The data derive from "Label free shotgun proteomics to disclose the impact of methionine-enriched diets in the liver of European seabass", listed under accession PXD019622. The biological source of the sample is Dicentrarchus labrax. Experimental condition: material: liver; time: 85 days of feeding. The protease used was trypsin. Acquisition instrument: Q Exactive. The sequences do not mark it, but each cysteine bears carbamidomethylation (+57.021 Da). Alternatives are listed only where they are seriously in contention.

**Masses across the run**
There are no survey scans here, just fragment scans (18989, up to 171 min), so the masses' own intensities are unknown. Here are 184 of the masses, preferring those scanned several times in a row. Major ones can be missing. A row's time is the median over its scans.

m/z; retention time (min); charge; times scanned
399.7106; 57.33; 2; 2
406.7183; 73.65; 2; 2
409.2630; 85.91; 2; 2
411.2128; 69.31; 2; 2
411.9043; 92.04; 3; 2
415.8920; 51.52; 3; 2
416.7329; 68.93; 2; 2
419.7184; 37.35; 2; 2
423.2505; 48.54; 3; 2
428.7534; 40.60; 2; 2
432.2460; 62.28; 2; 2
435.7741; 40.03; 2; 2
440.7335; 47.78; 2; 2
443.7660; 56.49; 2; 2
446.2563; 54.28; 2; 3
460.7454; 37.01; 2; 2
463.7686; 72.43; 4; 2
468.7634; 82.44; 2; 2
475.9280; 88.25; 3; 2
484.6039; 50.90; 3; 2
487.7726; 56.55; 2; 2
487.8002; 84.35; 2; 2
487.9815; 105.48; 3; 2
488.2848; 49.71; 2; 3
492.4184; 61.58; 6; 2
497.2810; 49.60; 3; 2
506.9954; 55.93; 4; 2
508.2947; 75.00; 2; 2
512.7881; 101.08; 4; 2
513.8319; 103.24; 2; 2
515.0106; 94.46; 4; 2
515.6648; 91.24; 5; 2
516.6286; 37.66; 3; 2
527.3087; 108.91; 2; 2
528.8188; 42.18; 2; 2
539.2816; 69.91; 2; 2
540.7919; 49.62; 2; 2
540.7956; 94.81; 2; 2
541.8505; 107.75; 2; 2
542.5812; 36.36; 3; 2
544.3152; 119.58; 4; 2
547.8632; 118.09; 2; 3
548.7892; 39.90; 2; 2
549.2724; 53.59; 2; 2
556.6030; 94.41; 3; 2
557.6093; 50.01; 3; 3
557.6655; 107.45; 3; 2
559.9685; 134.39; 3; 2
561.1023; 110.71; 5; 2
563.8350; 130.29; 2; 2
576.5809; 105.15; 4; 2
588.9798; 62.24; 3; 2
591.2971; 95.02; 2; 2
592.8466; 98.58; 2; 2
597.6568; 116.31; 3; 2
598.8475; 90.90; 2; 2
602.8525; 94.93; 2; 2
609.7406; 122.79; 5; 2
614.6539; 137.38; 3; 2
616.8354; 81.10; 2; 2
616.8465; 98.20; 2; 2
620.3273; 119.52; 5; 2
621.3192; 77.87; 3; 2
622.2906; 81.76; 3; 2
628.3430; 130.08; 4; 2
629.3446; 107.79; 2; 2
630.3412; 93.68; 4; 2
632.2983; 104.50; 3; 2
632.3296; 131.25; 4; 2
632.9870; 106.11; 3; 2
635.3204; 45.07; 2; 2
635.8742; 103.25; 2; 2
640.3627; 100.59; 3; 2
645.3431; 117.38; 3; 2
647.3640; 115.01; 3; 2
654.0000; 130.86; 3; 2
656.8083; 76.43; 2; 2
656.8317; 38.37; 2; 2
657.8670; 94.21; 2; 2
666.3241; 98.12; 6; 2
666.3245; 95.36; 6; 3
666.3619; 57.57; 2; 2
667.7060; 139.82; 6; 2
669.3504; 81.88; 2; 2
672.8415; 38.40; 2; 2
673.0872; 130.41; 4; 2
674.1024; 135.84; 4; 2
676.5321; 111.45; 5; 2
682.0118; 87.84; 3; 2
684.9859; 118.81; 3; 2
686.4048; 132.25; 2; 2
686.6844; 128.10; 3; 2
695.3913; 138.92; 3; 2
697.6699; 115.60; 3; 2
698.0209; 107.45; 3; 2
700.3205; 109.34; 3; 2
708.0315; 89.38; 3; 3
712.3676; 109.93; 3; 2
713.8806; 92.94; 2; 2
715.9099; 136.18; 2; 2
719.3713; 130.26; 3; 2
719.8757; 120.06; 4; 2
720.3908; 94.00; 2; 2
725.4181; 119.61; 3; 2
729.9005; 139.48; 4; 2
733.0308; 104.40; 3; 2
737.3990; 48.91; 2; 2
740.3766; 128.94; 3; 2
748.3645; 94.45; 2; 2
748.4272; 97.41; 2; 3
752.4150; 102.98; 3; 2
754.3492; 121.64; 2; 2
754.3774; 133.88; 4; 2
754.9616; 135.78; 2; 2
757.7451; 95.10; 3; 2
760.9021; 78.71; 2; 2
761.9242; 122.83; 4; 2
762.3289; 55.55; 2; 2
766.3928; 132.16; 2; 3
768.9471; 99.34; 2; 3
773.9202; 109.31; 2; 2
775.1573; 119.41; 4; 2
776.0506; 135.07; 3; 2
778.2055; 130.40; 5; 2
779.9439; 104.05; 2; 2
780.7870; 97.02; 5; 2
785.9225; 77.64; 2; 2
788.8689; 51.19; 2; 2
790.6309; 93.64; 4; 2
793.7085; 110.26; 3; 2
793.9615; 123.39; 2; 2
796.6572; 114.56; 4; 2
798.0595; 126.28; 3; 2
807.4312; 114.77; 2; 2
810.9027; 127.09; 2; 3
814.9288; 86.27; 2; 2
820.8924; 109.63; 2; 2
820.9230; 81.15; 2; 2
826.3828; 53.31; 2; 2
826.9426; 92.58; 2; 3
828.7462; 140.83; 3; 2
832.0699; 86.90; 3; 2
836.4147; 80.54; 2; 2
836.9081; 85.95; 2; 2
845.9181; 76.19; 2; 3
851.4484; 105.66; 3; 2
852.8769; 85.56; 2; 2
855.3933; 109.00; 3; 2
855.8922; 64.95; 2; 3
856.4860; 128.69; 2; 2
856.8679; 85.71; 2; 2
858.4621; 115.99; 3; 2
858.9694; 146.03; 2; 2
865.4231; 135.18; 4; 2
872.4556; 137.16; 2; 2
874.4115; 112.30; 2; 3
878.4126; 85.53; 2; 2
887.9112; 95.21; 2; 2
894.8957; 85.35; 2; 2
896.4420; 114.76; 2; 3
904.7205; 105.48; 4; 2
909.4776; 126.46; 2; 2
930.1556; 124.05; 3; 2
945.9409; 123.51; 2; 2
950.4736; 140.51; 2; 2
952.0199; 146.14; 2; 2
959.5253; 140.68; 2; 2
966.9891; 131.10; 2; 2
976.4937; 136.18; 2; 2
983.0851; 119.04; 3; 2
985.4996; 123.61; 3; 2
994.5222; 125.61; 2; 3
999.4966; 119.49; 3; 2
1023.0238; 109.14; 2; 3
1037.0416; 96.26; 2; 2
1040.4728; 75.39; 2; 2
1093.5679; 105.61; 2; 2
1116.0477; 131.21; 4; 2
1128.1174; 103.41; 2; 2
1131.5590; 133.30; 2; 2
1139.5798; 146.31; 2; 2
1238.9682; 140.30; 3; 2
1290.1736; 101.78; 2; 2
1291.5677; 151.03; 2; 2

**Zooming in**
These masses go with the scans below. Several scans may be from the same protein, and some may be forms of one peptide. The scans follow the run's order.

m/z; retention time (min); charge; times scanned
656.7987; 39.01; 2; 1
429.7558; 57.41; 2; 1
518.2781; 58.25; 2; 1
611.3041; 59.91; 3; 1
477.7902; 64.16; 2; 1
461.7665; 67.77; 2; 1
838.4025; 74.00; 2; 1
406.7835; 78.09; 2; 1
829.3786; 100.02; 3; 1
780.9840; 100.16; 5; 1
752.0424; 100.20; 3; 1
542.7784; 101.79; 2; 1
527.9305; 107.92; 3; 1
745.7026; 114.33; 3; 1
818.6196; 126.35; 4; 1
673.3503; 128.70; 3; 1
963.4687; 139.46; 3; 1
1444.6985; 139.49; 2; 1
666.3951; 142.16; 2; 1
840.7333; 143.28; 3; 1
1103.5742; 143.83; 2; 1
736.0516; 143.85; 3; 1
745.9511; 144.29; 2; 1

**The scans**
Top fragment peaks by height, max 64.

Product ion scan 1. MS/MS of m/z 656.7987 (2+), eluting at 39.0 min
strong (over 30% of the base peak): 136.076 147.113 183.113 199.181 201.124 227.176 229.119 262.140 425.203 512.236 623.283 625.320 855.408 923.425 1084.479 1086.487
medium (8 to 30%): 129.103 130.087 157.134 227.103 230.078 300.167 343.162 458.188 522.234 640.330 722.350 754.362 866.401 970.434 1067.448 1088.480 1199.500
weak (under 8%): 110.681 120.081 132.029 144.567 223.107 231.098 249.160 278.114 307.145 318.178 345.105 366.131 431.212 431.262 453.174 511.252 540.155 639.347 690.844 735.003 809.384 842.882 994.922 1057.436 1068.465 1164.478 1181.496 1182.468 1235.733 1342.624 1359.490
Suggested sequence: LDNDTEISYDK
Estimated confidence: firm, 99%
Competing matches: n/a
From: Apoptosis-inducing factor 1, mitochondrial (aifm1, A0A8C4I295)
Fragment annotation:
  512.236 y(4)
  201.124 a(2)
  229.119 b(2)
  136.076 imm Y
  855.408 y(7)
  625.320 y(5)
  1084.479 y(9)
  262.140 y(2)
  425.203 y(3)
  147.113 y(1)
  754.362 y(6)
  1199.500 y(10)
  129.103 y(1)-H2O
  970.434 y(8)
  130.087 y(1)-NH3
  230.078 internal DN
  1067.448 y(9)-NH3
  458.188 b(4)
  343.162 b(3)
  345.105 internal DND
  231.098 internal TE
  1181.496 y(10)-H2O
  366.131 internal SYD
  431.212 internal TEIS
Another precursor seems to contribute: IIYGGSVTGGTCK/2 at m/z 656.83, with b(2) 227.176, y(2) 307.145, y(5) 522.234, y(6) 623.283, y(7) 722.350, y(8) 809.384, y(9) 866.401, y(10) 923.425, y(11) 1086.487

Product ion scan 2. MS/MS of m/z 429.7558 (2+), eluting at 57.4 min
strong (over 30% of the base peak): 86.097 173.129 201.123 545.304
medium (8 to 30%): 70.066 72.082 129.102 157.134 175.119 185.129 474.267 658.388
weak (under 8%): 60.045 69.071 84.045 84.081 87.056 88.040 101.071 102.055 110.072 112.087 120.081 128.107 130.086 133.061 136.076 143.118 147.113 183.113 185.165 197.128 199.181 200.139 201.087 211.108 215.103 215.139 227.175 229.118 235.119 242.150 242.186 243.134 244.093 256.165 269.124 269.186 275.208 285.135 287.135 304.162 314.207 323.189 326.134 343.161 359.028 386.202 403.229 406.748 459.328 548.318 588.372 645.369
Suggested sequence: SLLAAVER
Estimated confidence: firm, 99%
Competing matches: n/a
From: Collagen type VI alpha 6 chain (LOC127362986, A0A8P4G331)
Fragment annotation:
  86.097 imm L/I
  173.129 a(2)
  201.123 b(2)
  545.304 y(5)
  474.267 y(4)
  658.388 y(6)
  72.082 imm V
  175.119 y(1)
  157.134 internal LA-CO
  185.129 internal LA
  403.229 y(3)
  84.045 imm E-H2O
  314.207 b(3)
  102.055 imm E
  229.118 internal VE
  183.113 b(2)-H2O
  60.045 a(1)
  199.181 internal LL-CO
  256.165 internal LAA
  287.135 y(2)-NH3
  304.162 y(2)
  386.202 y(3)-NH3
  112.087 imm R-NH3
  242.150 internal AAV
  211.108 internal VE-H2O
  227.175 internal LL

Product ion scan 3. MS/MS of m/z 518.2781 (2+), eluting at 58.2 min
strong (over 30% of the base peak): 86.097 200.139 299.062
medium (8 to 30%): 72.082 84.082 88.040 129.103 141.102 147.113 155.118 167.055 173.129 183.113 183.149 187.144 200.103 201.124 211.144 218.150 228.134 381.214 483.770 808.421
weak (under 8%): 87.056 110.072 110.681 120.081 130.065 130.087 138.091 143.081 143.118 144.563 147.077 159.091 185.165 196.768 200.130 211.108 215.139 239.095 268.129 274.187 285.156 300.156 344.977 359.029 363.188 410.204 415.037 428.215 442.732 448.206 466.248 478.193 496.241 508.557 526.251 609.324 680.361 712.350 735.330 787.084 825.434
Suggested sequence: NLGAALDYAK
Estimated confidence: firm, 99%
Competing matches: n/a
From: Collagen type VI alpha 6 chain (LOC127362986, A0A8P4G331)
Fragment annotation:
  200.139 a(2)
  86.097 imm L/I
  808.421 y(8)
  228.134 b(2)
  147.113 y(1)
  88.040 imm D
  201.124 y(2)-NH3
  129.103 y(1)-H2O
  381.214 y(3)
  84.082 imm K-NH3
  218.150 y(2)
  200.103 internal GAA
  285.156 b(3)
  680.361 y(6)
  496.241 y(4)
  130.087 y(1)-NH3
  87.056 a(1)
  211.108 b(2)-NH3
  143.081 internal AA
  609.324 y(5)
  300.156 internal ALD
  410.204 b(5)-NH3
  268.129 b(3)-NH3

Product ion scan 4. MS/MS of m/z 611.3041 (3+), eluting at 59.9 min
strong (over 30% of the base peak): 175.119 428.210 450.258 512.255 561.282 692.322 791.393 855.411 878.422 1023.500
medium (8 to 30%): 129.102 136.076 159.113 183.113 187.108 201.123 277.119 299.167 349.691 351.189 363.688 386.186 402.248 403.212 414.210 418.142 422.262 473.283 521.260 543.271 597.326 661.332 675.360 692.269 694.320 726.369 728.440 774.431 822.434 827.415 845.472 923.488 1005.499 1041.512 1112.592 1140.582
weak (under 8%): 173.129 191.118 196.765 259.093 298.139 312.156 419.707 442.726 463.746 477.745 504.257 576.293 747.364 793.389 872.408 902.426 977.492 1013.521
Suggested sequence: RGHVFEEVSVMGTPMR
Estimated confidence: firm, 99%
Competing matches: n/a
From: Elongation factor 2 (LOC127349691, A0A8C4GKB0)
Fragment annotation:
  692.322 y(6)
  561.282 y(5)
  855.411 b(7)
  878.422 y(8)
  428.210 b(7)++
  512.255 b(9)-H2O++
  175.119 y(1)
  450.258 b(4)
  791.393 y(7)
  1023.500 b(9)-H2O
  403.212 y(3)
  363.688 b(6)++
  726.369 b(6)
  351.189 b(3)
  386.186 y(3)-NH3
  597.326 b(5)
  1140.582 b(10)
  827.415 a(7)
  1041.512 b(9)
  422.262 a(4)
  159.113 internal VS-CO
  277.119 internal FE
  521.260 b(9)++
  299.167 b(5)++
  543.271 y(5)-H2O
  187.108 internal VS
  1112.592 a(10)
  504.257 y(4)
  259.093 internal EE
  1013.521 a(9)
  977.492 y(9)
  477.745 b(8)++

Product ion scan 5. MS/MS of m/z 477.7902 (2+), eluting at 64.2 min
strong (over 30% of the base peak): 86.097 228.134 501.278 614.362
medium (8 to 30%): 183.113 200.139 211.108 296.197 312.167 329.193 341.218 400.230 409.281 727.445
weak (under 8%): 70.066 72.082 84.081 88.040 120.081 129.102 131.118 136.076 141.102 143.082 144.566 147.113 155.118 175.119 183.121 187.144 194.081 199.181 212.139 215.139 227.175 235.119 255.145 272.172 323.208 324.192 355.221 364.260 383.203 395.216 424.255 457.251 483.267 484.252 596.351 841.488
Suggested sequence: LNLLTAGPR
Estimated confidence: firm, 99%
Competing matches: n/a
From: Catalase (cat, A0A8C4IF59)
Fragment annotation:
  86.097 imm L/I
  228.134 b(2)
  501.278 y(5)
  614.362 y(6)
  727.445 y(7)
  211.108 b(2)-NH3
  341.218 b(3)
  400.230 y(4)
  200.139 a(2)
  329.193 y(3)
  312.167 y(3)-NH3
  70.066 imm P
  255.145 y(2)-NH3
  841.488 y(8)
  199.181 internal LL-CO
  175.119 y(1)
  383.203 y(4)-NH3
  227.175 internal LL
  324.192 b(3)-NH3
  323.208 b(3)-H2O
  596.351 y(6)-H2O
  484.252 y(5)-NH3
  355.221 y(7)-H2O++
  272.172 y(2)
  187.144 internal LT-CO
  215.139 internal LT
  483.267 y(5)-H2O

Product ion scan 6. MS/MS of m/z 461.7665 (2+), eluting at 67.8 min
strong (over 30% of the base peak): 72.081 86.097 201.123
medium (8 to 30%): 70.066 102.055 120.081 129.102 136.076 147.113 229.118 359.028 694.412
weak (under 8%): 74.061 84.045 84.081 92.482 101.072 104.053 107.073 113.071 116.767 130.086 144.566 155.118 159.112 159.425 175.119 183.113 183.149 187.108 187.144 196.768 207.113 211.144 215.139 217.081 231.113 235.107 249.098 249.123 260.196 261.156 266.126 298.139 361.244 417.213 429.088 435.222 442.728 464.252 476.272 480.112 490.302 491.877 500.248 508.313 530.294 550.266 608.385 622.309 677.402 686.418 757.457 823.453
Suggested sequence: VESVFTLK
Estimated confidence: firm, 99%
Competing matches: n/a
From: Collagen type VI alpha 6 chain (LOC127362986, A0A8P4G331)
Fragment annotation:
  72.081 imm V
  201.123 a(2)
  86.097 imm L/I
  229.118 b(2)
  120.081 imm F
  694.412 y(6)
  129.102 y(1)-H2O
  102.055 imm E
  147.113 y(1)
  361.244 y(3)
  508.313 y(4)
  260.196 y(2)
  84.081 imm K-NH3
  249.123 internal FT
  187.108 internal SV
  231.113 internal FT-H2O
  187.144 internal TL-CO
  130.086 y(1)-NH3
  823.453 y(7)
  298.139 b(3)-H2O
  74.061 imm T
  435.222 internal SVFT
  84.045 imm E-H2O
  159.112 internal SV-CO
  490.302 y(4)-H2O
  215.139 internal TL
  217.081 internal ES

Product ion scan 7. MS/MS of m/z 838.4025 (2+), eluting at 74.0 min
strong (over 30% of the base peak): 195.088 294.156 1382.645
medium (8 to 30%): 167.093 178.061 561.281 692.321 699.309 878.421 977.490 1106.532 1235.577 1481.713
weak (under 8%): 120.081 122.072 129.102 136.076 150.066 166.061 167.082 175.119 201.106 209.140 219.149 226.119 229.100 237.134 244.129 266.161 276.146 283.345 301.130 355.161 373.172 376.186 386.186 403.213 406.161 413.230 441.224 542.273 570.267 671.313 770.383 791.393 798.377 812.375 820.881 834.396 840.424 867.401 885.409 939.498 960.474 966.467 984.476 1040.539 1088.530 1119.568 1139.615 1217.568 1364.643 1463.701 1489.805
Compared with scan 4, the neutral mass is about 156.10 Da lighter. The peaks in common include scan 4's y(1), y(3), y(5), y(6), y(7), y(8) and y(9). Shifted by that mass: that scan's b(3) to 195.088 (b(2) here), b(4) to 294.156 (b(3) here), b(5) to 441.224 (b(4) here), b(6) to 570.267 (b(5) here), b(7) to 699.309 (b(6) here).
Suggested sequence: GHVFEEVSVMGTPMR
Estimated confidence: firm, 99%
Competing matches: n/a
From: Elongation factor 2 (LOC127349691, A0A8C4GKB0)
Fragment annotation:
  195.088 b(2)
  294.156 b(3)
  1382.645 y(12)
  878.421 y(8)
  1235.577 y(11)
  1481.713 y(13)
  1106.532 y(10)
  167.093 a(2)
  977.490 y(9)
  692.321 y(6)
  699.309 b(6)
  561.281 y(5)
  403.213 y(3)
  441.224 b(4)
  570.267 b(5)
  175.119 y(1)
  276.146 b(3)-H2O
  386.186 y(3)-NH3
  791.393 y(7)
  798.377 b(7)
  266.161 a(3)
  413.230 a(4)
  867.401 b(8)-H2O
  966.467 b(9)-H2O
  209.140 internal HV-CO
  542.273 a(5)
  770.383 a(7)
  885.409 b(8)
  120.081 imm F
  237.134 internal HV
  1463.701 y(13)-H2O
  671.313 a(6)
  1217.568 y(11)-H2O
  406.161 internal FEE
  1364.643 y(12)-H2O
  229.100 internal PM
  1088.530 y(10)-H2O
  984.476 b(9)
  201.106 internal PM-CO
  376.186 internal VFE

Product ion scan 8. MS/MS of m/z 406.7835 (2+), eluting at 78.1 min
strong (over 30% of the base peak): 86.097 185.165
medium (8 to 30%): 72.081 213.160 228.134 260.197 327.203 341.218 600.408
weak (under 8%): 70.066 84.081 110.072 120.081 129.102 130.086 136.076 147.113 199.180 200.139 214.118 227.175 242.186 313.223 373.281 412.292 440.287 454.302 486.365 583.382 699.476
Suggested sequence: LVNLLLK
Estimated confidence: firm, 99%
Competing matches: n/a
From: Junction plakoglobin a (jupa, A0A8C4IMN9)
Fragment annotation:
  86.097 imm L/I
  185.165 a(2)
  72.081 imm V
  341.218 internal NLL
  600.408 y(5)
  228.134 internal NL
  260.197 y(2)
  213.160 b(2)
  327.203 b(3)
  373.281 y(3)
  147.113 y(1)
  200.139 internal NL-CO
  699.476 y(6)
  129.102 y(1)-H2O
  84.081 imm K-NH3
  130.086 y(1)-NH3
  214.118 internal VN
  440.287 b(4)
  486.365 y(4)
  454.302 internal NLLL
  227.175 internal LL
  242.186 y(2)-H2O
  199.180 internal LL-CO
  583.382 y(5)-NH3
  412.292 a(4)

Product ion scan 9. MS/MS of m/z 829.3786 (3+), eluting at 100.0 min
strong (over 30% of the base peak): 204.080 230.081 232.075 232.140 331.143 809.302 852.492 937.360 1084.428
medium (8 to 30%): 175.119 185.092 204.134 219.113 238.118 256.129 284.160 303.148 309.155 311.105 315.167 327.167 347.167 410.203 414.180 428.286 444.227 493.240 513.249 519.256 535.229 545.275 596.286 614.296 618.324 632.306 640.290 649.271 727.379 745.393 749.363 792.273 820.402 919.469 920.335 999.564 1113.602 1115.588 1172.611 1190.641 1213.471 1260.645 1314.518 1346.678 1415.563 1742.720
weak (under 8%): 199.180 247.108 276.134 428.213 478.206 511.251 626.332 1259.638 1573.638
Suggested sequence: CAVITSIPASATTEFQCNGMDGR
Estimated confidence: firm, 99%
Competing matches: n/a
From: Fucose binding lectin (B5AXH0)
Fragment annotation:
  331.143 b(3)
  232.140 y(2)
  232.075 b(2)
  1084.428 y(9)
  809.302 y(7)
  937.360 y(8)
  204.080 a(2)
  1213.471 y(10)
  238.118 internal PAS-H2O
  727.379 b(7)-H2O
  614.296 b(6)-H2O
  1314.518 y(11)
  535.229 y(5)
  649.271 y(6)
  444.227 b(4)
  347.167 y(3)
  1415.563 y(12)
  256.129 internal PAS
  303.148 a(3)
  545.275 b(5)
  745.393 b(7)
  327.167 internal PASA
  920.335 y(8)-NH3
  632.306 b(6)
  175.119 y(1)
  792.273 y(7)-NH3
  478.206 y(4)
  276.134 internal FQ
  1573.638 y(14)
  428.213 internal PASAT
Another precursor seems to contribute: YM[+15.9949]SSGPVVAMVWEGK/2 at m/z 828.89, with y(2) 204.134, b(2) 311.105, y(4) 519.256, y(5) 618.324, y(6) 749.363, y(7) 820.402, y(8) 919.469, y(10) 1115.588, y(11) 1172.611, y(12) 1259.638, y(13) 1346.678

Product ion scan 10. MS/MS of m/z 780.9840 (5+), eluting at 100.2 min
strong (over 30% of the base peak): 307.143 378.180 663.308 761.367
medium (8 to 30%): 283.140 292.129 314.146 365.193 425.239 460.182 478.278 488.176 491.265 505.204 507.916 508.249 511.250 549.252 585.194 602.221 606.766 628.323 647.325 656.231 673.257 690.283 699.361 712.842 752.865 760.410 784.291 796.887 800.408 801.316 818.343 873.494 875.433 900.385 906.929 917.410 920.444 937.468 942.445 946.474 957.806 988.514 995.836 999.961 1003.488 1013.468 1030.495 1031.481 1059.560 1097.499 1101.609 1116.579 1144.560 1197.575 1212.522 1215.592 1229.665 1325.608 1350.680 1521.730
Suggested sequence: no reliable match

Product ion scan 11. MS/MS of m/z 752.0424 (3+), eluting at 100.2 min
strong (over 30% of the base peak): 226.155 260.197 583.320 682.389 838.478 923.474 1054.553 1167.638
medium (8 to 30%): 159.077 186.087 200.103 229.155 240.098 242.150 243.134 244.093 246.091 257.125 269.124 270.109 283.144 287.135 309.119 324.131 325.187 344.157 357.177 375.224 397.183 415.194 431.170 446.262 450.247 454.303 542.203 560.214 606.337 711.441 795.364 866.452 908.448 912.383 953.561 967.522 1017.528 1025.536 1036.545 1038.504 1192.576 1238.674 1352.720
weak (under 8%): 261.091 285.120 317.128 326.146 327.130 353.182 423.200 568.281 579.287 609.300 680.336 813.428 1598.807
Suggested sequence: SAQGALENMNAISEGVVHADLK
Estimated confidence: firm, 99%
Competing matches: n/a
From: Nucleolar protein 56 (nop56, A0A8C4IQB0)
Fragment annotation:
  1054.553 y(10)
  583.320 y(5)
  260.197 y(2)
  838.478 y(8)
  1167.638 y(11)
  682.389 y(6)
  159.077 b(2)
  967.522 y(9)
  1238.674 y(12)
  446.262 y(4)
  1352.720 y(13)
  186.087 internal QG
  246.091 internal NM
  287.135 b(3)
  257.125 internal AQG
  243.134 internal LE
  344.157 b(4)
  375.224 y(3)
  397.183 b(5)-H2O
  431.170 internal NMNA
  200.103 internal AQ
  270.109 b(3)-NH3
  357.177 internal LEN
  242.150 internal GAL
  324.131 internal HAD
  244.093 internal EN
  269.124 b(3)-H2O
  1036.545 y(10)-H2O
  415.194 b(5)
  317.128 internal MNA
  326.146 b(4)-H2O
  423.200 internal VHAD
  327.130 b(4)-NH3
Another precursor seems to contribute: FYGPDGPYGVFAGR/2 at m/z 751.86, with y(4) 450.247, y(6) 606.337, y(8) 866.452, y(9) 923.474, y(10) 1038.504, y(12) 1192.576

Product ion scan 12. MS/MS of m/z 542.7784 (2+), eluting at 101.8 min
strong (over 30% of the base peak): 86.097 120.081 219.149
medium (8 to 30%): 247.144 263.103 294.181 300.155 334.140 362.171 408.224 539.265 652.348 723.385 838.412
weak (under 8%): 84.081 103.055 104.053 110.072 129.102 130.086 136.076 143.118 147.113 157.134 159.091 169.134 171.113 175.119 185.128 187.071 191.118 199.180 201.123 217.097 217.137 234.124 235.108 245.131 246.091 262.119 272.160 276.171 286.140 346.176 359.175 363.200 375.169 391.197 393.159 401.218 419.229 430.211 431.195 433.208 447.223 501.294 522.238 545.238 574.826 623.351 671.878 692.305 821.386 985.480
Suggested sequence: VFDAIMNFK
Estimated confidence: firm, 99%
Competing matches: n/a
From: Elongation factor 2 (LOC127349691, A0A8C4GKB0)
Fragment annotation:
  120.081 imm F
  219.149 a(2)
  86.097 imm L/I
  838.412 y(7)
  539.265 y(4)
  408.224 y(3)
  300.155 internal DAI
  723.385 y(6)
  294.181 y(2)
  247.144 b(2)
  362.171 b(3)
  263.103 internal FD
  652.348 y(5)
  334.140 internal FDA
  391.197 y(3)-NH3
  246.091 internal MN
  147.113 y(1)
  129.102 y(1)-H2O
  522.238 y(4)-NH3
  359.175 internal IMN
  235.108 internal FD-CO
  985.480 y(8)
  84.081 imm K-NH3
  104.053 imm M
  234.124 internal NF-CO
  187.071 internal DA
  130.086 y(1)-NH3
  431.195 internal DAIM
  393.159 internal MNF
  217.137 internal IM-CO
  262.119 internal NF
  245.131 internal IM
  433.208 b(4)
  447.223 internal FDAI
  185.128 internal AI
  157.134 internal AI-CO
  276.171 y(2)-H2O
  821.386 y(7)-NH3
  430.211 internal AIMN

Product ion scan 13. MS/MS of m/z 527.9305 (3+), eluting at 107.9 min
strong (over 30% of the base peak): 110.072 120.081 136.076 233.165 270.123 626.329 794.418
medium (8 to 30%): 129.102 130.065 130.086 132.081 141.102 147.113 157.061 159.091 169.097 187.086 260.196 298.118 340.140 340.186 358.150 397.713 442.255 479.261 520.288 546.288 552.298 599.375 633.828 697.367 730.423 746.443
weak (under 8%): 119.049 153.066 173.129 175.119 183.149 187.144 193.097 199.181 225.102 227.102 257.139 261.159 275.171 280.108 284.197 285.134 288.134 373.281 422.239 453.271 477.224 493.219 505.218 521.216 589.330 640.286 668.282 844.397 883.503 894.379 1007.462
Suggested sequence: EWYGYHFPELIK
Estimated confidence: firm, 99%
Competing matches: n/a
From: Nucleolar protein 56 (nop56, A0A8C4IQB0)
Fragment annotation:
  136.076 imm Y
  120.081 imm F
  110.072 imm H
  147.113 y(1)
  129.102 y(1)-H2O
  130.086 y(1)-NH3
  599.375 y(5)
  746.443 y(6)
  442.255 y(7)++
  358.150 internal GYH
  159.091 imm W
  340.186 internal PEL
  298.118 b(2)-H2O
  552.298 y(9)++
  260.196 y(2)
  633.828 y(10)++
  285.134 internal HF
  288.134 a(2)
  505.218 internal GYHF
  187.144 y(3)++
  227.102 internal PE
  521.216 internal YGYH
  883.503 y(7)
  373.281 y(3)
  257.139 internal HF-CO
  453.271 internal PELI
Another precursor seems to contribute: LFPAFGFGAK/2 at m/z 527.79, with b(2) 261.159, y(3) 275.171, y(4) 422.239, y(5) 479.261, y(6) 626.329, y(7) 697.367, y(8) 794.418

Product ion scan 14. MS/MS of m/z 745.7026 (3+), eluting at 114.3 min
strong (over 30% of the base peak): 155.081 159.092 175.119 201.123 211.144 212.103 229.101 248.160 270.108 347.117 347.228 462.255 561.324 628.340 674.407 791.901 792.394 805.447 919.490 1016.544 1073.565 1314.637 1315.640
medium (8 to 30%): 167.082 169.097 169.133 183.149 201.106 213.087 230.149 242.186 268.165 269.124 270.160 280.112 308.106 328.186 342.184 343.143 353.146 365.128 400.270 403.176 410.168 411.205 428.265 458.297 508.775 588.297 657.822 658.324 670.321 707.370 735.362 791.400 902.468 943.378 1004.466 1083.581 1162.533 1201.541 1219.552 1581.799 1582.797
Suggested sequence: KIWCFGPDGTGPNMLVDVTK
Estimated confidence: firm, 99%
Competing matches: n/a
From: Elongation factor 2 (LOC127349691, A0A8C4GKB0)
Fragment annotation:
  674.407 y(6)
  561.324 y(5)
  1016.544 y(9)
  462.255 y(4)
  248.160 y(2)
  805.447 y(7)
  1073.565 y(10)
  212.103 internal PN
  919.490 y(8)
  159.092 imm W
  347.228 y(3)
  155.081 internal GP
  270.108 internal GPD
  347.117 internal WC
  201.123 internal VT
  508.775 y(9)++
  428.265 b(3)
  1004.466 b(8)
  213.087 internal PD
  328.186 internal LVD
  343.143 internal PNM
  1219.552 b(11)
  365.128 internal CFG
  670.321 internal PNMLVD
  588.297 b(4)
  230.149 y(2)-H2O
  269.124 internal GPN
  735.362 b(5)
  242.186 b(2)
  1162.533 b(10)
  280.112 internal CF-CO
  308.106 internal CF
  902.468 y(8)-NH3
  707.370 a(5)
  1201.541 b(11)-H2O
  400.270 a(3)

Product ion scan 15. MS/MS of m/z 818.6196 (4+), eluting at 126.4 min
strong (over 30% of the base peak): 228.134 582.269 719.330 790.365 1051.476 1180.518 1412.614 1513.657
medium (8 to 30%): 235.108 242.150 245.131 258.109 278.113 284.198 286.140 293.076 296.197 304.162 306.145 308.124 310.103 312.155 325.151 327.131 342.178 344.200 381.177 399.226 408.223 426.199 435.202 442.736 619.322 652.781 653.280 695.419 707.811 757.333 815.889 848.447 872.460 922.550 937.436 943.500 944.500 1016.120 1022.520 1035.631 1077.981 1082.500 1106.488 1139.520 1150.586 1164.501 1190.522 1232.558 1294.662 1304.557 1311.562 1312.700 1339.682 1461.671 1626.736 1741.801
Suggested sequence: NINPDVSFETHNYNITTMENFAHFMER
Estimated confidence: firm, 99%
Competing matches: n/a
From: Ubiquitin-like modifier-activating enzyme 5 (UBA5, E6ZIY9)
Fragment annotation:
  228.134 b(2)
  790.365 y(6)
  582.269 y(4)
  719.330 y(5)
  1051.476 y(8)
  1180.518 y(9)
  1412.614 y(11)
  1513.657 y(12)
  937.436 y(7)
  1311.562 y(10)
  312.155 internal PDV
  757.333 y(12)++
  435.202 y(3)
  342.178 b(3)
  325.151 b(3)-NH3
  1626.736 y(13)
  1232.558 b(21)-H2O++
  327.131 internal NPD
  235.108 internal SF
  1077.981 y(17)++
  304.162 y(2)
  426.199 internal NPDV
  278.113 internal NY

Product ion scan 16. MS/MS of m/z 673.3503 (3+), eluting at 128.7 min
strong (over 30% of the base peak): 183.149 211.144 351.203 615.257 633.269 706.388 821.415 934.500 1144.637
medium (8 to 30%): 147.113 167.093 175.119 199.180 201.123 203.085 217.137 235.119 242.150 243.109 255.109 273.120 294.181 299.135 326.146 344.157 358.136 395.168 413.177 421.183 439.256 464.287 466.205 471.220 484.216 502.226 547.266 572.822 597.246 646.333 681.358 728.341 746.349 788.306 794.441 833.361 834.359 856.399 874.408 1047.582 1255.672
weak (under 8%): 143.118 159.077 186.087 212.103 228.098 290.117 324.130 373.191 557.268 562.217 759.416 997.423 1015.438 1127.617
Suggested sequence: AGGSASAMLQPLLDNQIGFK
Estimated confidence: firm, 99%
Competing matches: n/a
From: Proteasome subunit beta (beta 1, A0A455ZB90)
Fragment annotation:
  1144.637 y(10)
  934.500 y(8)
  821.415 y(7)
  183.149 internal PL-CO
  351.203 y(3)
  633.269 b(8)
  706.388 y(6)
  615.257 b(8)-H2O
  211.144 internal PL
  464.287 y(4)
  874.408 b(10)
  502.226 b(7)
  242.150 internal LQ
  1047.582 y(9)
  484.216 b(7)-H2O
  147.113 y(1)
  572.822 y(10)++
  681.358 internal PLLDNQ
  294.181 y(2)
  439.256 internal PLLD
  746.349 b(9)
  856.399 b(10)-H2O
  728.341 b(9)-H2O
  255.109 b(4)-H2O
  243.109 internal NQ
  471.220 internal LDNQ
  273.120 b(4)
  413.177 b(6)-H2O
  326.146 b(5)-H2O
  358.136 internal DNQ
  1255.672 y(11)-NH3
  344.157 b(5)
  203.085 internal AM
  373.191 internal MLQ
  1127.617 y(10)-NH3
  290.117 internal SAM
  186.087 b(3)
  159.077 internal SA

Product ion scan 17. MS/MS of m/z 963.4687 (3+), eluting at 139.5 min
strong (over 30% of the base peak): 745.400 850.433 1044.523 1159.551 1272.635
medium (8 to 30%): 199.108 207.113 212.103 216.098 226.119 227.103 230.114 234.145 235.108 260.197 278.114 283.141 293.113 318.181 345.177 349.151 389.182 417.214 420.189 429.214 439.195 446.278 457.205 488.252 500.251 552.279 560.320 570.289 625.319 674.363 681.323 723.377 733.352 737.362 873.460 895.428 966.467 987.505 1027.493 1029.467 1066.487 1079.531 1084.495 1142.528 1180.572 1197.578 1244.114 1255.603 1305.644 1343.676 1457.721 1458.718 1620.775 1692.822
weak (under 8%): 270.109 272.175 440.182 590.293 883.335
Suggested sequence: ATQSSLYEFGIAYNAIDGNQANNWIK
Estimated confidence: firm, 99%
Competing matches: n/a
From: Fucose binding lectin (B5AXH0)
Fragment annotation:
  1159.551 y(10)
  1044.523 y(9)
  745.400 y(6)
  1272.635 y(11)
  674.363 y(5)
  349.151 internal AYN
  570.289 b(6)-H2O
  560.320 y(4)
  1142.528 y(10)-NH3
  420.189 internal AYNA
  260.197 y(2)
  446.278 y(3)
  278.114 internal YN
  1343.676 y(12)
  283.141 b(3)-H2O
  1066.487 b(10)-H2O
  1084.495 b(10)
  212.103 internal TQ-H2O
  293.113 internal YE
  230.114 internal TQ
  235.108 internal AY
  1620.775 y(14)
  457.205 b(5)-H2O
  1458.718 y(13) 13C
  1255.603 y(11)-NH3
  207.113 internal AY-CO
  1457.721 y(13)
  987.505 y(8)
  733.352 b(7)-H2O
  216.098 internal QS
  1197.578 b(11)
  873.460 y(7)
  318.181 internal FGI
  440.182 internal YEF

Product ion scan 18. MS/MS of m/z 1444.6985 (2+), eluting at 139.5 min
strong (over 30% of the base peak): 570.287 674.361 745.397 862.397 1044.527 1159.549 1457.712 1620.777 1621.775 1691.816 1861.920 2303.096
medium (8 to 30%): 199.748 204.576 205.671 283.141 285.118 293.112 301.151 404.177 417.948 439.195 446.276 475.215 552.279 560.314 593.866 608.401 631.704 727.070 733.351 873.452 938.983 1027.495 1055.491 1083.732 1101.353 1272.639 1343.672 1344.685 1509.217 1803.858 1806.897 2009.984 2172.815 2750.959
The same neutral mass as scan 17, in a different charge state and at about the same time. Shared peaks include that scan's y(6), y(7), y(9), y(10), y(11), y(12), y(13) and y(14).
Suggested sequence: ATQSSLYEFGIAYNAIDGNQANNWIK
Estimated confidence: firm, 99%
Competing matches: n/a
From: Fucose binding lectin (B5AXH0)
Fragment annotation:
  1044.527 y(9)
  1691.816 y(15)
  1621.775 y(14) 13C
  1159.549 y(10)
  1457.712 y(13)
  1620.777 y(14)
  1861.920 y(17)
  745.397 y(6)
  570.287 b(6)-H2O
  674.361 y(5)
  862.397 b(8)-H2O
  1272.639 y(11)
  301.151 b(3)
  1344.685 y(12) 13C
  733.351 b(7)-H2O
  873.452 y(7)
  293.112 internal YE
  1343.672 y(12)
  446.276 y(3)
  1027.495 y(9)-NH3
  475.215 b(5)
  283.141 b(3)-H2O
  560.314 y(4)
  404.177 internal TQSS

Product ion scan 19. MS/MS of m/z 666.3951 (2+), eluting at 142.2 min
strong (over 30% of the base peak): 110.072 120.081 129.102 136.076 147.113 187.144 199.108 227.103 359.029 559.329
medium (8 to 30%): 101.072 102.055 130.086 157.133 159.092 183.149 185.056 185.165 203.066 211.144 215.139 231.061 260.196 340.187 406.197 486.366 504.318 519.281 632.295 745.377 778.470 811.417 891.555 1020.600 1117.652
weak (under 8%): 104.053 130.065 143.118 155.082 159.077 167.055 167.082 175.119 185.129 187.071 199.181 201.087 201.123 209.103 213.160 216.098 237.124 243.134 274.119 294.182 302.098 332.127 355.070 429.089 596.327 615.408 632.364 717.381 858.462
Suggested sequence: TLPELYELILK
Estimated confidence: firm, 99%
Competing matches: n/a
From: Alpha-L-fucosidase (fuca2, A0A8P4GQS9)
Fragment annotation:
  187.144 a(2)
  136.076 imm Y
  129.102 y(1)-H2O
  147.113 y(1)
  559.329 y(9)++
  891.555 y(7)
  745.377 internal PELYEL
  340.187 internal LPE
  215.139 b(2)
  778.470 y(6)
  130.086 y(1)-NH3
  1117.652 y(9)
  406.197 internal ELY
  260.196 y(2)
  1020.600 y(8)
  519.281 internal LYEL
  102.055 imm E
  486.366 y(4)
  632.295 internal PELYE
  615.408 y(5)
  294.182 b(3)-H2O
  717.381 b(6)

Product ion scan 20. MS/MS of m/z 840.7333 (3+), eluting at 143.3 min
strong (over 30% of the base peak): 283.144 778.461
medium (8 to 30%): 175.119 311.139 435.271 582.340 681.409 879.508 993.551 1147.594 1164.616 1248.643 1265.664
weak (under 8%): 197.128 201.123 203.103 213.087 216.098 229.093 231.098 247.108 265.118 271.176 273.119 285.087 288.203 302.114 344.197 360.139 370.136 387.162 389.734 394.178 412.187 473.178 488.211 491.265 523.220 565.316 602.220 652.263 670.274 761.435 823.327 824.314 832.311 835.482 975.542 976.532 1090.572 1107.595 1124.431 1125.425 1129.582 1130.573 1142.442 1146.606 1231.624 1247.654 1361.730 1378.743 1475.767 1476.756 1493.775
Suggested sequence: FYTEEGNWDLTGNNTPVFFIR
Estimated confidence: firm, 99%
Competing matches: n/a
From: Catalase (cat, A0A8C4IF59)
Fragment annotation:
  778.461 y(6)
  283.144 a(2)
  582.340 y(4)
  1164.616 y(10)
  879.508 y(7)
  311.139 b(2)
  175.119 y(1)
  435.271 y(3)
  993.551 y(8)
  1265.664 y(11)
  1147.594 y(10)-NH3
  1248.643 y(11)-NH3
  681.409 y(5)
  288.203 y(2)
  1107.595 y(9)
  231.098 internal TE
  197.128 internal PV
  412.187 b(3)
  389.734 y(6)++
  394.178 b(3)-H2O
  1146.606 y(10)-H2O
  976.532 y(8)-NH3
  360.139 internal TEE
  302.114 internal WD
  344.197 internal PVF
  1142.442 b(9)
  1247.654 y(11)-H2O
  975.542 y(8)-H2O
  203.103 internal TE-CO
  387.162 internal TGNN
  523.220 b(4)-H2O
  491.265 internal PVFF
  761.435 y(6)-NH3
  1090.572 y(9)-NH3
  1476.756 y(13)-NH3
  1361.730 y(12)-NH3
  652.263 b(5)-H2O
  1125.425 b(9)-NH3
  824.314 b(7)-NH3
  1493.775 y(13)
  216.098 internal NT
  1124.431 b(9)-H2O
  1378.743 y(12)
  229.093 internal NN
  670.274 b(5)
  273.119 internal TGN
  473.178 internal GNWD
  213.087 internal TE-H2O
  1475.767 y(13)-H2O
  265.118 internal YT
  247.108 internal YT-H2O
  565.316 y(4)-NH3
  823.327 b(7)-H2O
  271.176 y(2)-NH3

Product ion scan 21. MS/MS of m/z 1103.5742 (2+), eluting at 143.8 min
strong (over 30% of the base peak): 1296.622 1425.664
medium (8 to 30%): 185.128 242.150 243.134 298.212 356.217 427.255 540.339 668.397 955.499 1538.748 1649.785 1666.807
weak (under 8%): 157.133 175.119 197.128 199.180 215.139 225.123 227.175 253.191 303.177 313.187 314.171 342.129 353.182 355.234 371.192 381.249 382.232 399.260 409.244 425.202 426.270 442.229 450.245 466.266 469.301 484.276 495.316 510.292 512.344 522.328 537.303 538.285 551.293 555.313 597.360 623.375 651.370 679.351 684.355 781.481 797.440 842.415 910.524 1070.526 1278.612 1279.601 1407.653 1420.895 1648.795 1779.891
Suggested sequence: ALLELQLEPEDLYQTFQR
Estimated confidence: firm, 99%
Competing matches: n/a
From: Elongation factor 2 (LOC127349691, A0A8C4GKB0)
Fragment annotation:
  1296.622 y(10)
  1425.664 y(11)
  1538.748 y(12)
  427.255 b(4)
  955.499 y(7)
  243.134 internal LE
  185.128 b(2)
  298.212 b(3)
  356.217 internal LLE
  668.397 b(6)
  1666.807 y(13)
  242.150 internal LQ
  540.339 b(5)
  1649.785 y(13)-NH3
  1407.653 y(11)-H2O
  371.192 internal ELQ
  353.182 internal ELQ-H2O
  551.293 y(4)
  842.415 y(6)
  409.244 b(4)-H2O
  1070.526 y(8)
  157.133 a(2)
  781.481 b(7)
  1779.891 y(14)
  679.351 y(5)
  399.260 a(4)
  484.276 internal LELQ
  450.245 y(3)
  512.344 a(5)
  225.123 internal LE-H2O
  1279.601 y(10)-NH3
  651.370 b(6)-NH3
  215.139 internal LE-CO
  175.119 y(1)
  1648.795 y(13)-H2O
  342.129 internal PED
  355.234 internal LQL
  522.328 b(5)-H2O
  227.175 internal LL
  910.524 b(8)
  303.177 y(2)
  1278.612 y(10)-H2O
  469.301 internal LLEL
  199.180 internal LL-CO

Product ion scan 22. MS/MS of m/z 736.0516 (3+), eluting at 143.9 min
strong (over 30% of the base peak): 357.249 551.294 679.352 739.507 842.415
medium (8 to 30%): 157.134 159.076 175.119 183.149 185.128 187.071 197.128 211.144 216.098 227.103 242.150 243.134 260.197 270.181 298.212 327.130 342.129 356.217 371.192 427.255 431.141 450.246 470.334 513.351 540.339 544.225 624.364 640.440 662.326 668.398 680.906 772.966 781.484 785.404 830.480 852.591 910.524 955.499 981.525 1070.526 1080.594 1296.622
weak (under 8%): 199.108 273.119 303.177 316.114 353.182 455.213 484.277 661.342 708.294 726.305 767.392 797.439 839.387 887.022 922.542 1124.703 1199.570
The same neutral mass as scan 21, in a different charge state and at about the same time. Shared peaks include that scan's y(2), y(3), y(4), y(5), y(6), y(7), y(8) and y(10).
Suggested sequence: ALLELQLEPEDLYQTFQR
Estimated confidence: firm, 99%
Competing matches: n/a
From: Elongation factor 2 (LOC127349691, A0A8C4GKB0)
Fragment annotation:
  679.352 y(5)
  842.415 y(6)
  551.294 y(4)
  342.129 internal PED
  1296.622 y(10)
  1070.526 y(8)
  175.119 y(1)
  185.128 b(2)
  427.255 b(4)
  157.134 a(2)
  955.499 y(7)
  450.246 y(3)
  668.398 b(6)
  662.326 y(5)-NH3
  910.524 b(8)
  371.192 internal ELQ
  298.212 b(3)
  540.339 b(5)
  356.217 internal LLE
  781.484 b(7)
  661.342 y(5)-H2O
  353.182 internal ELQ-H2O
  303.177 y(2)
  1199.570 y(9)
  484.277 internal LELQ
  455.213 internal PEDL

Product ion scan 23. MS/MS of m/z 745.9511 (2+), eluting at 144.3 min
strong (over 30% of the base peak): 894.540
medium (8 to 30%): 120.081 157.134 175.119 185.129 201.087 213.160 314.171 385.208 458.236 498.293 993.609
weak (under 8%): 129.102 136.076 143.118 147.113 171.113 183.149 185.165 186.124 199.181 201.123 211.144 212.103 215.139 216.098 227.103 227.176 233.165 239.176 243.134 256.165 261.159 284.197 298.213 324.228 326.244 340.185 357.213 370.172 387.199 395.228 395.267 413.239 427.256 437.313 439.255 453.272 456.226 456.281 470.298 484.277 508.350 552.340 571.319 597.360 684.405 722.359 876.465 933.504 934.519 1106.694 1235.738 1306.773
Suggested sequence: ALAELVPLLLAPDR
Estimated confidence: firm, 99%
Competing matches: n/a
From: GB1/RHD3-type G domain-containing protein (atl2, A0A8P4KH32)
Fragment annotation:
  894.540 y(8)
  993.609 y(9)
  314.171 internal LAE
  385.208 b(4)
  185.129 b(2)
  213.160 internal LV
  175.119 y(1)
  498.293 b(5)
  157.134 a(2)
  201.087 internal AE
  458.236 y(4)
  1106.694 y(10)
  256.165 b(3)
  185.165 internal LV-CO
  470.298 a(5)
  199.181 internal LL-CO
  571.319 y(5)
  387.199 y(3)
  413.239 internal AELV
  684.405 y(6)
  211.144 internal PL
  324.228 internal PLL
  1306.773 y(12)
  439.255 internal ELVP
  1235.738 y(11)
  227.176 internal LL
  357.213 a(4)
  427.256 internal LAEL
  508.350 internal PLLLA
  243.134 internal EL
  370.172 y(3)-NH3
  597.360 b(6)
  183.149 internal PL-CO
  215.139 internal EL-CO
  395.267 internal LLAP
  298.213 internal LLA
  437.313 internal PLLL

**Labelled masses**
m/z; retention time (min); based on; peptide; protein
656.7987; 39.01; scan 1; LDNDTEISYDK; aifm1
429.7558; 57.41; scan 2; SLLAAVER; Collagen type VI alpha 6 chain (A0A8P4G331)
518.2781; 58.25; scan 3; NLGAALDYAK; Collagen type VI alpha 6 chain (A0A8P4G331)
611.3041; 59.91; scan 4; RGHVFEEVSVMGTPMR; Elongation factor 2 (A0A8C4GKB0)
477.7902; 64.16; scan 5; LNLLTAGPR; cat
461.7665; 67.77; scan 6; VESVFTLK; Collagen type VI alpha 6 chain (A0A8P4G331)
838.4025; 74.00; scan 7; GHVFEEVSVMGTPMR; Elongation factor 2 (A0A8C4GKB0)
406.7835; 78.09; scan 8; LVNLLLK; jupa
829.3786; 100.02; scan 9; CAVITSIPASATTEFQCNGMDGR; Fucose binding lectin (B5AXH0)
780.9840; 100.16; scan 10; no label; -
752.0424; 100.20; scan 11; SAQGALENMNAISEGVVHADLK; nop56
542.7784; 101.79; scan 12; VFDAIMNFK; Elongation factor 2 (A0A8C4GKB0)
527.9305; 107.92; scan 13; EWYGYHFPELIK; nop56
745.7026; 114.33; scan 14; KIWCFGPDGTGPNMLVDVTK; Elongation factor 2 (A0A8C4GKB0)
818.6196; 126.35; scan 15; NINPDVSFETHNYNITTMENFAHFMER; UBA5
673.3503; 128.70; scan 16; AGGSASAMLQPLLDNQIGFK; beta 1
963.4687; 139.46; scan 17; ATQSSLYEFGIAYNAIDGNQANNWIK; Fucose binding lectin (B5AXH0)
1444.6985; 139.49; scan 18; ATQSSLYEFGIAYNAIDGNQANNWIK; Fucose binding lectin (B5AXH0)
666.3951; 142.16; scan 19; TLPELYELILK; fuca2
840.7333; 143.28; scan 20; FYTEEGNWDLTGNNTPVFFIR; cat
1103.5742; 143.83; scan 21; ALLELQLEPEDLYQTFQR; Elongation factor 2 (A0A8C4GKB0)
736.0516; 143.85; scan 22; ALLELQLEPEDLYQTFQR; Elongation factor 2 (A0A8C4GKB0)
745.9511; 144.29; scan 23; ALAELVPLLLAPDR; atl2

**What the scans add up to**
- Scans 2, 3 and 6: 3 peptides of Collagen type VI alpha 6 chain (LOC127362986, A0A8P4G331). These scans cover residues 94-101, 306-315 and 1036-1043 of its 2481 residues.
- Scans 4, 7, 12, 14, 21 and 22: 5 peptides of Elongation factor 2 (LOC127349691, A0A8C4GKB0). These scans cover residues 169-186, 306-314, 654-673 and 773-788 of its 864 residues.
- Scans 5 and 20: 2 peptides of Catalase (cat, A0A8C4IF59). These scans cover residues 39-47 and 136-156 of its 527 residues.
- Scans 9, 17 and 18: 2 peptides of Fucose binding lectin (B5AXH0). These scans cover residues 178-203 and 263-285 of its 311 residues.
- Scans 11 and 13: 2 peptides of Nucleolar protein 56 (nop56, A0A8C4IQB0). These scans cover residues 56-77 and 192-203 of its 576 residues.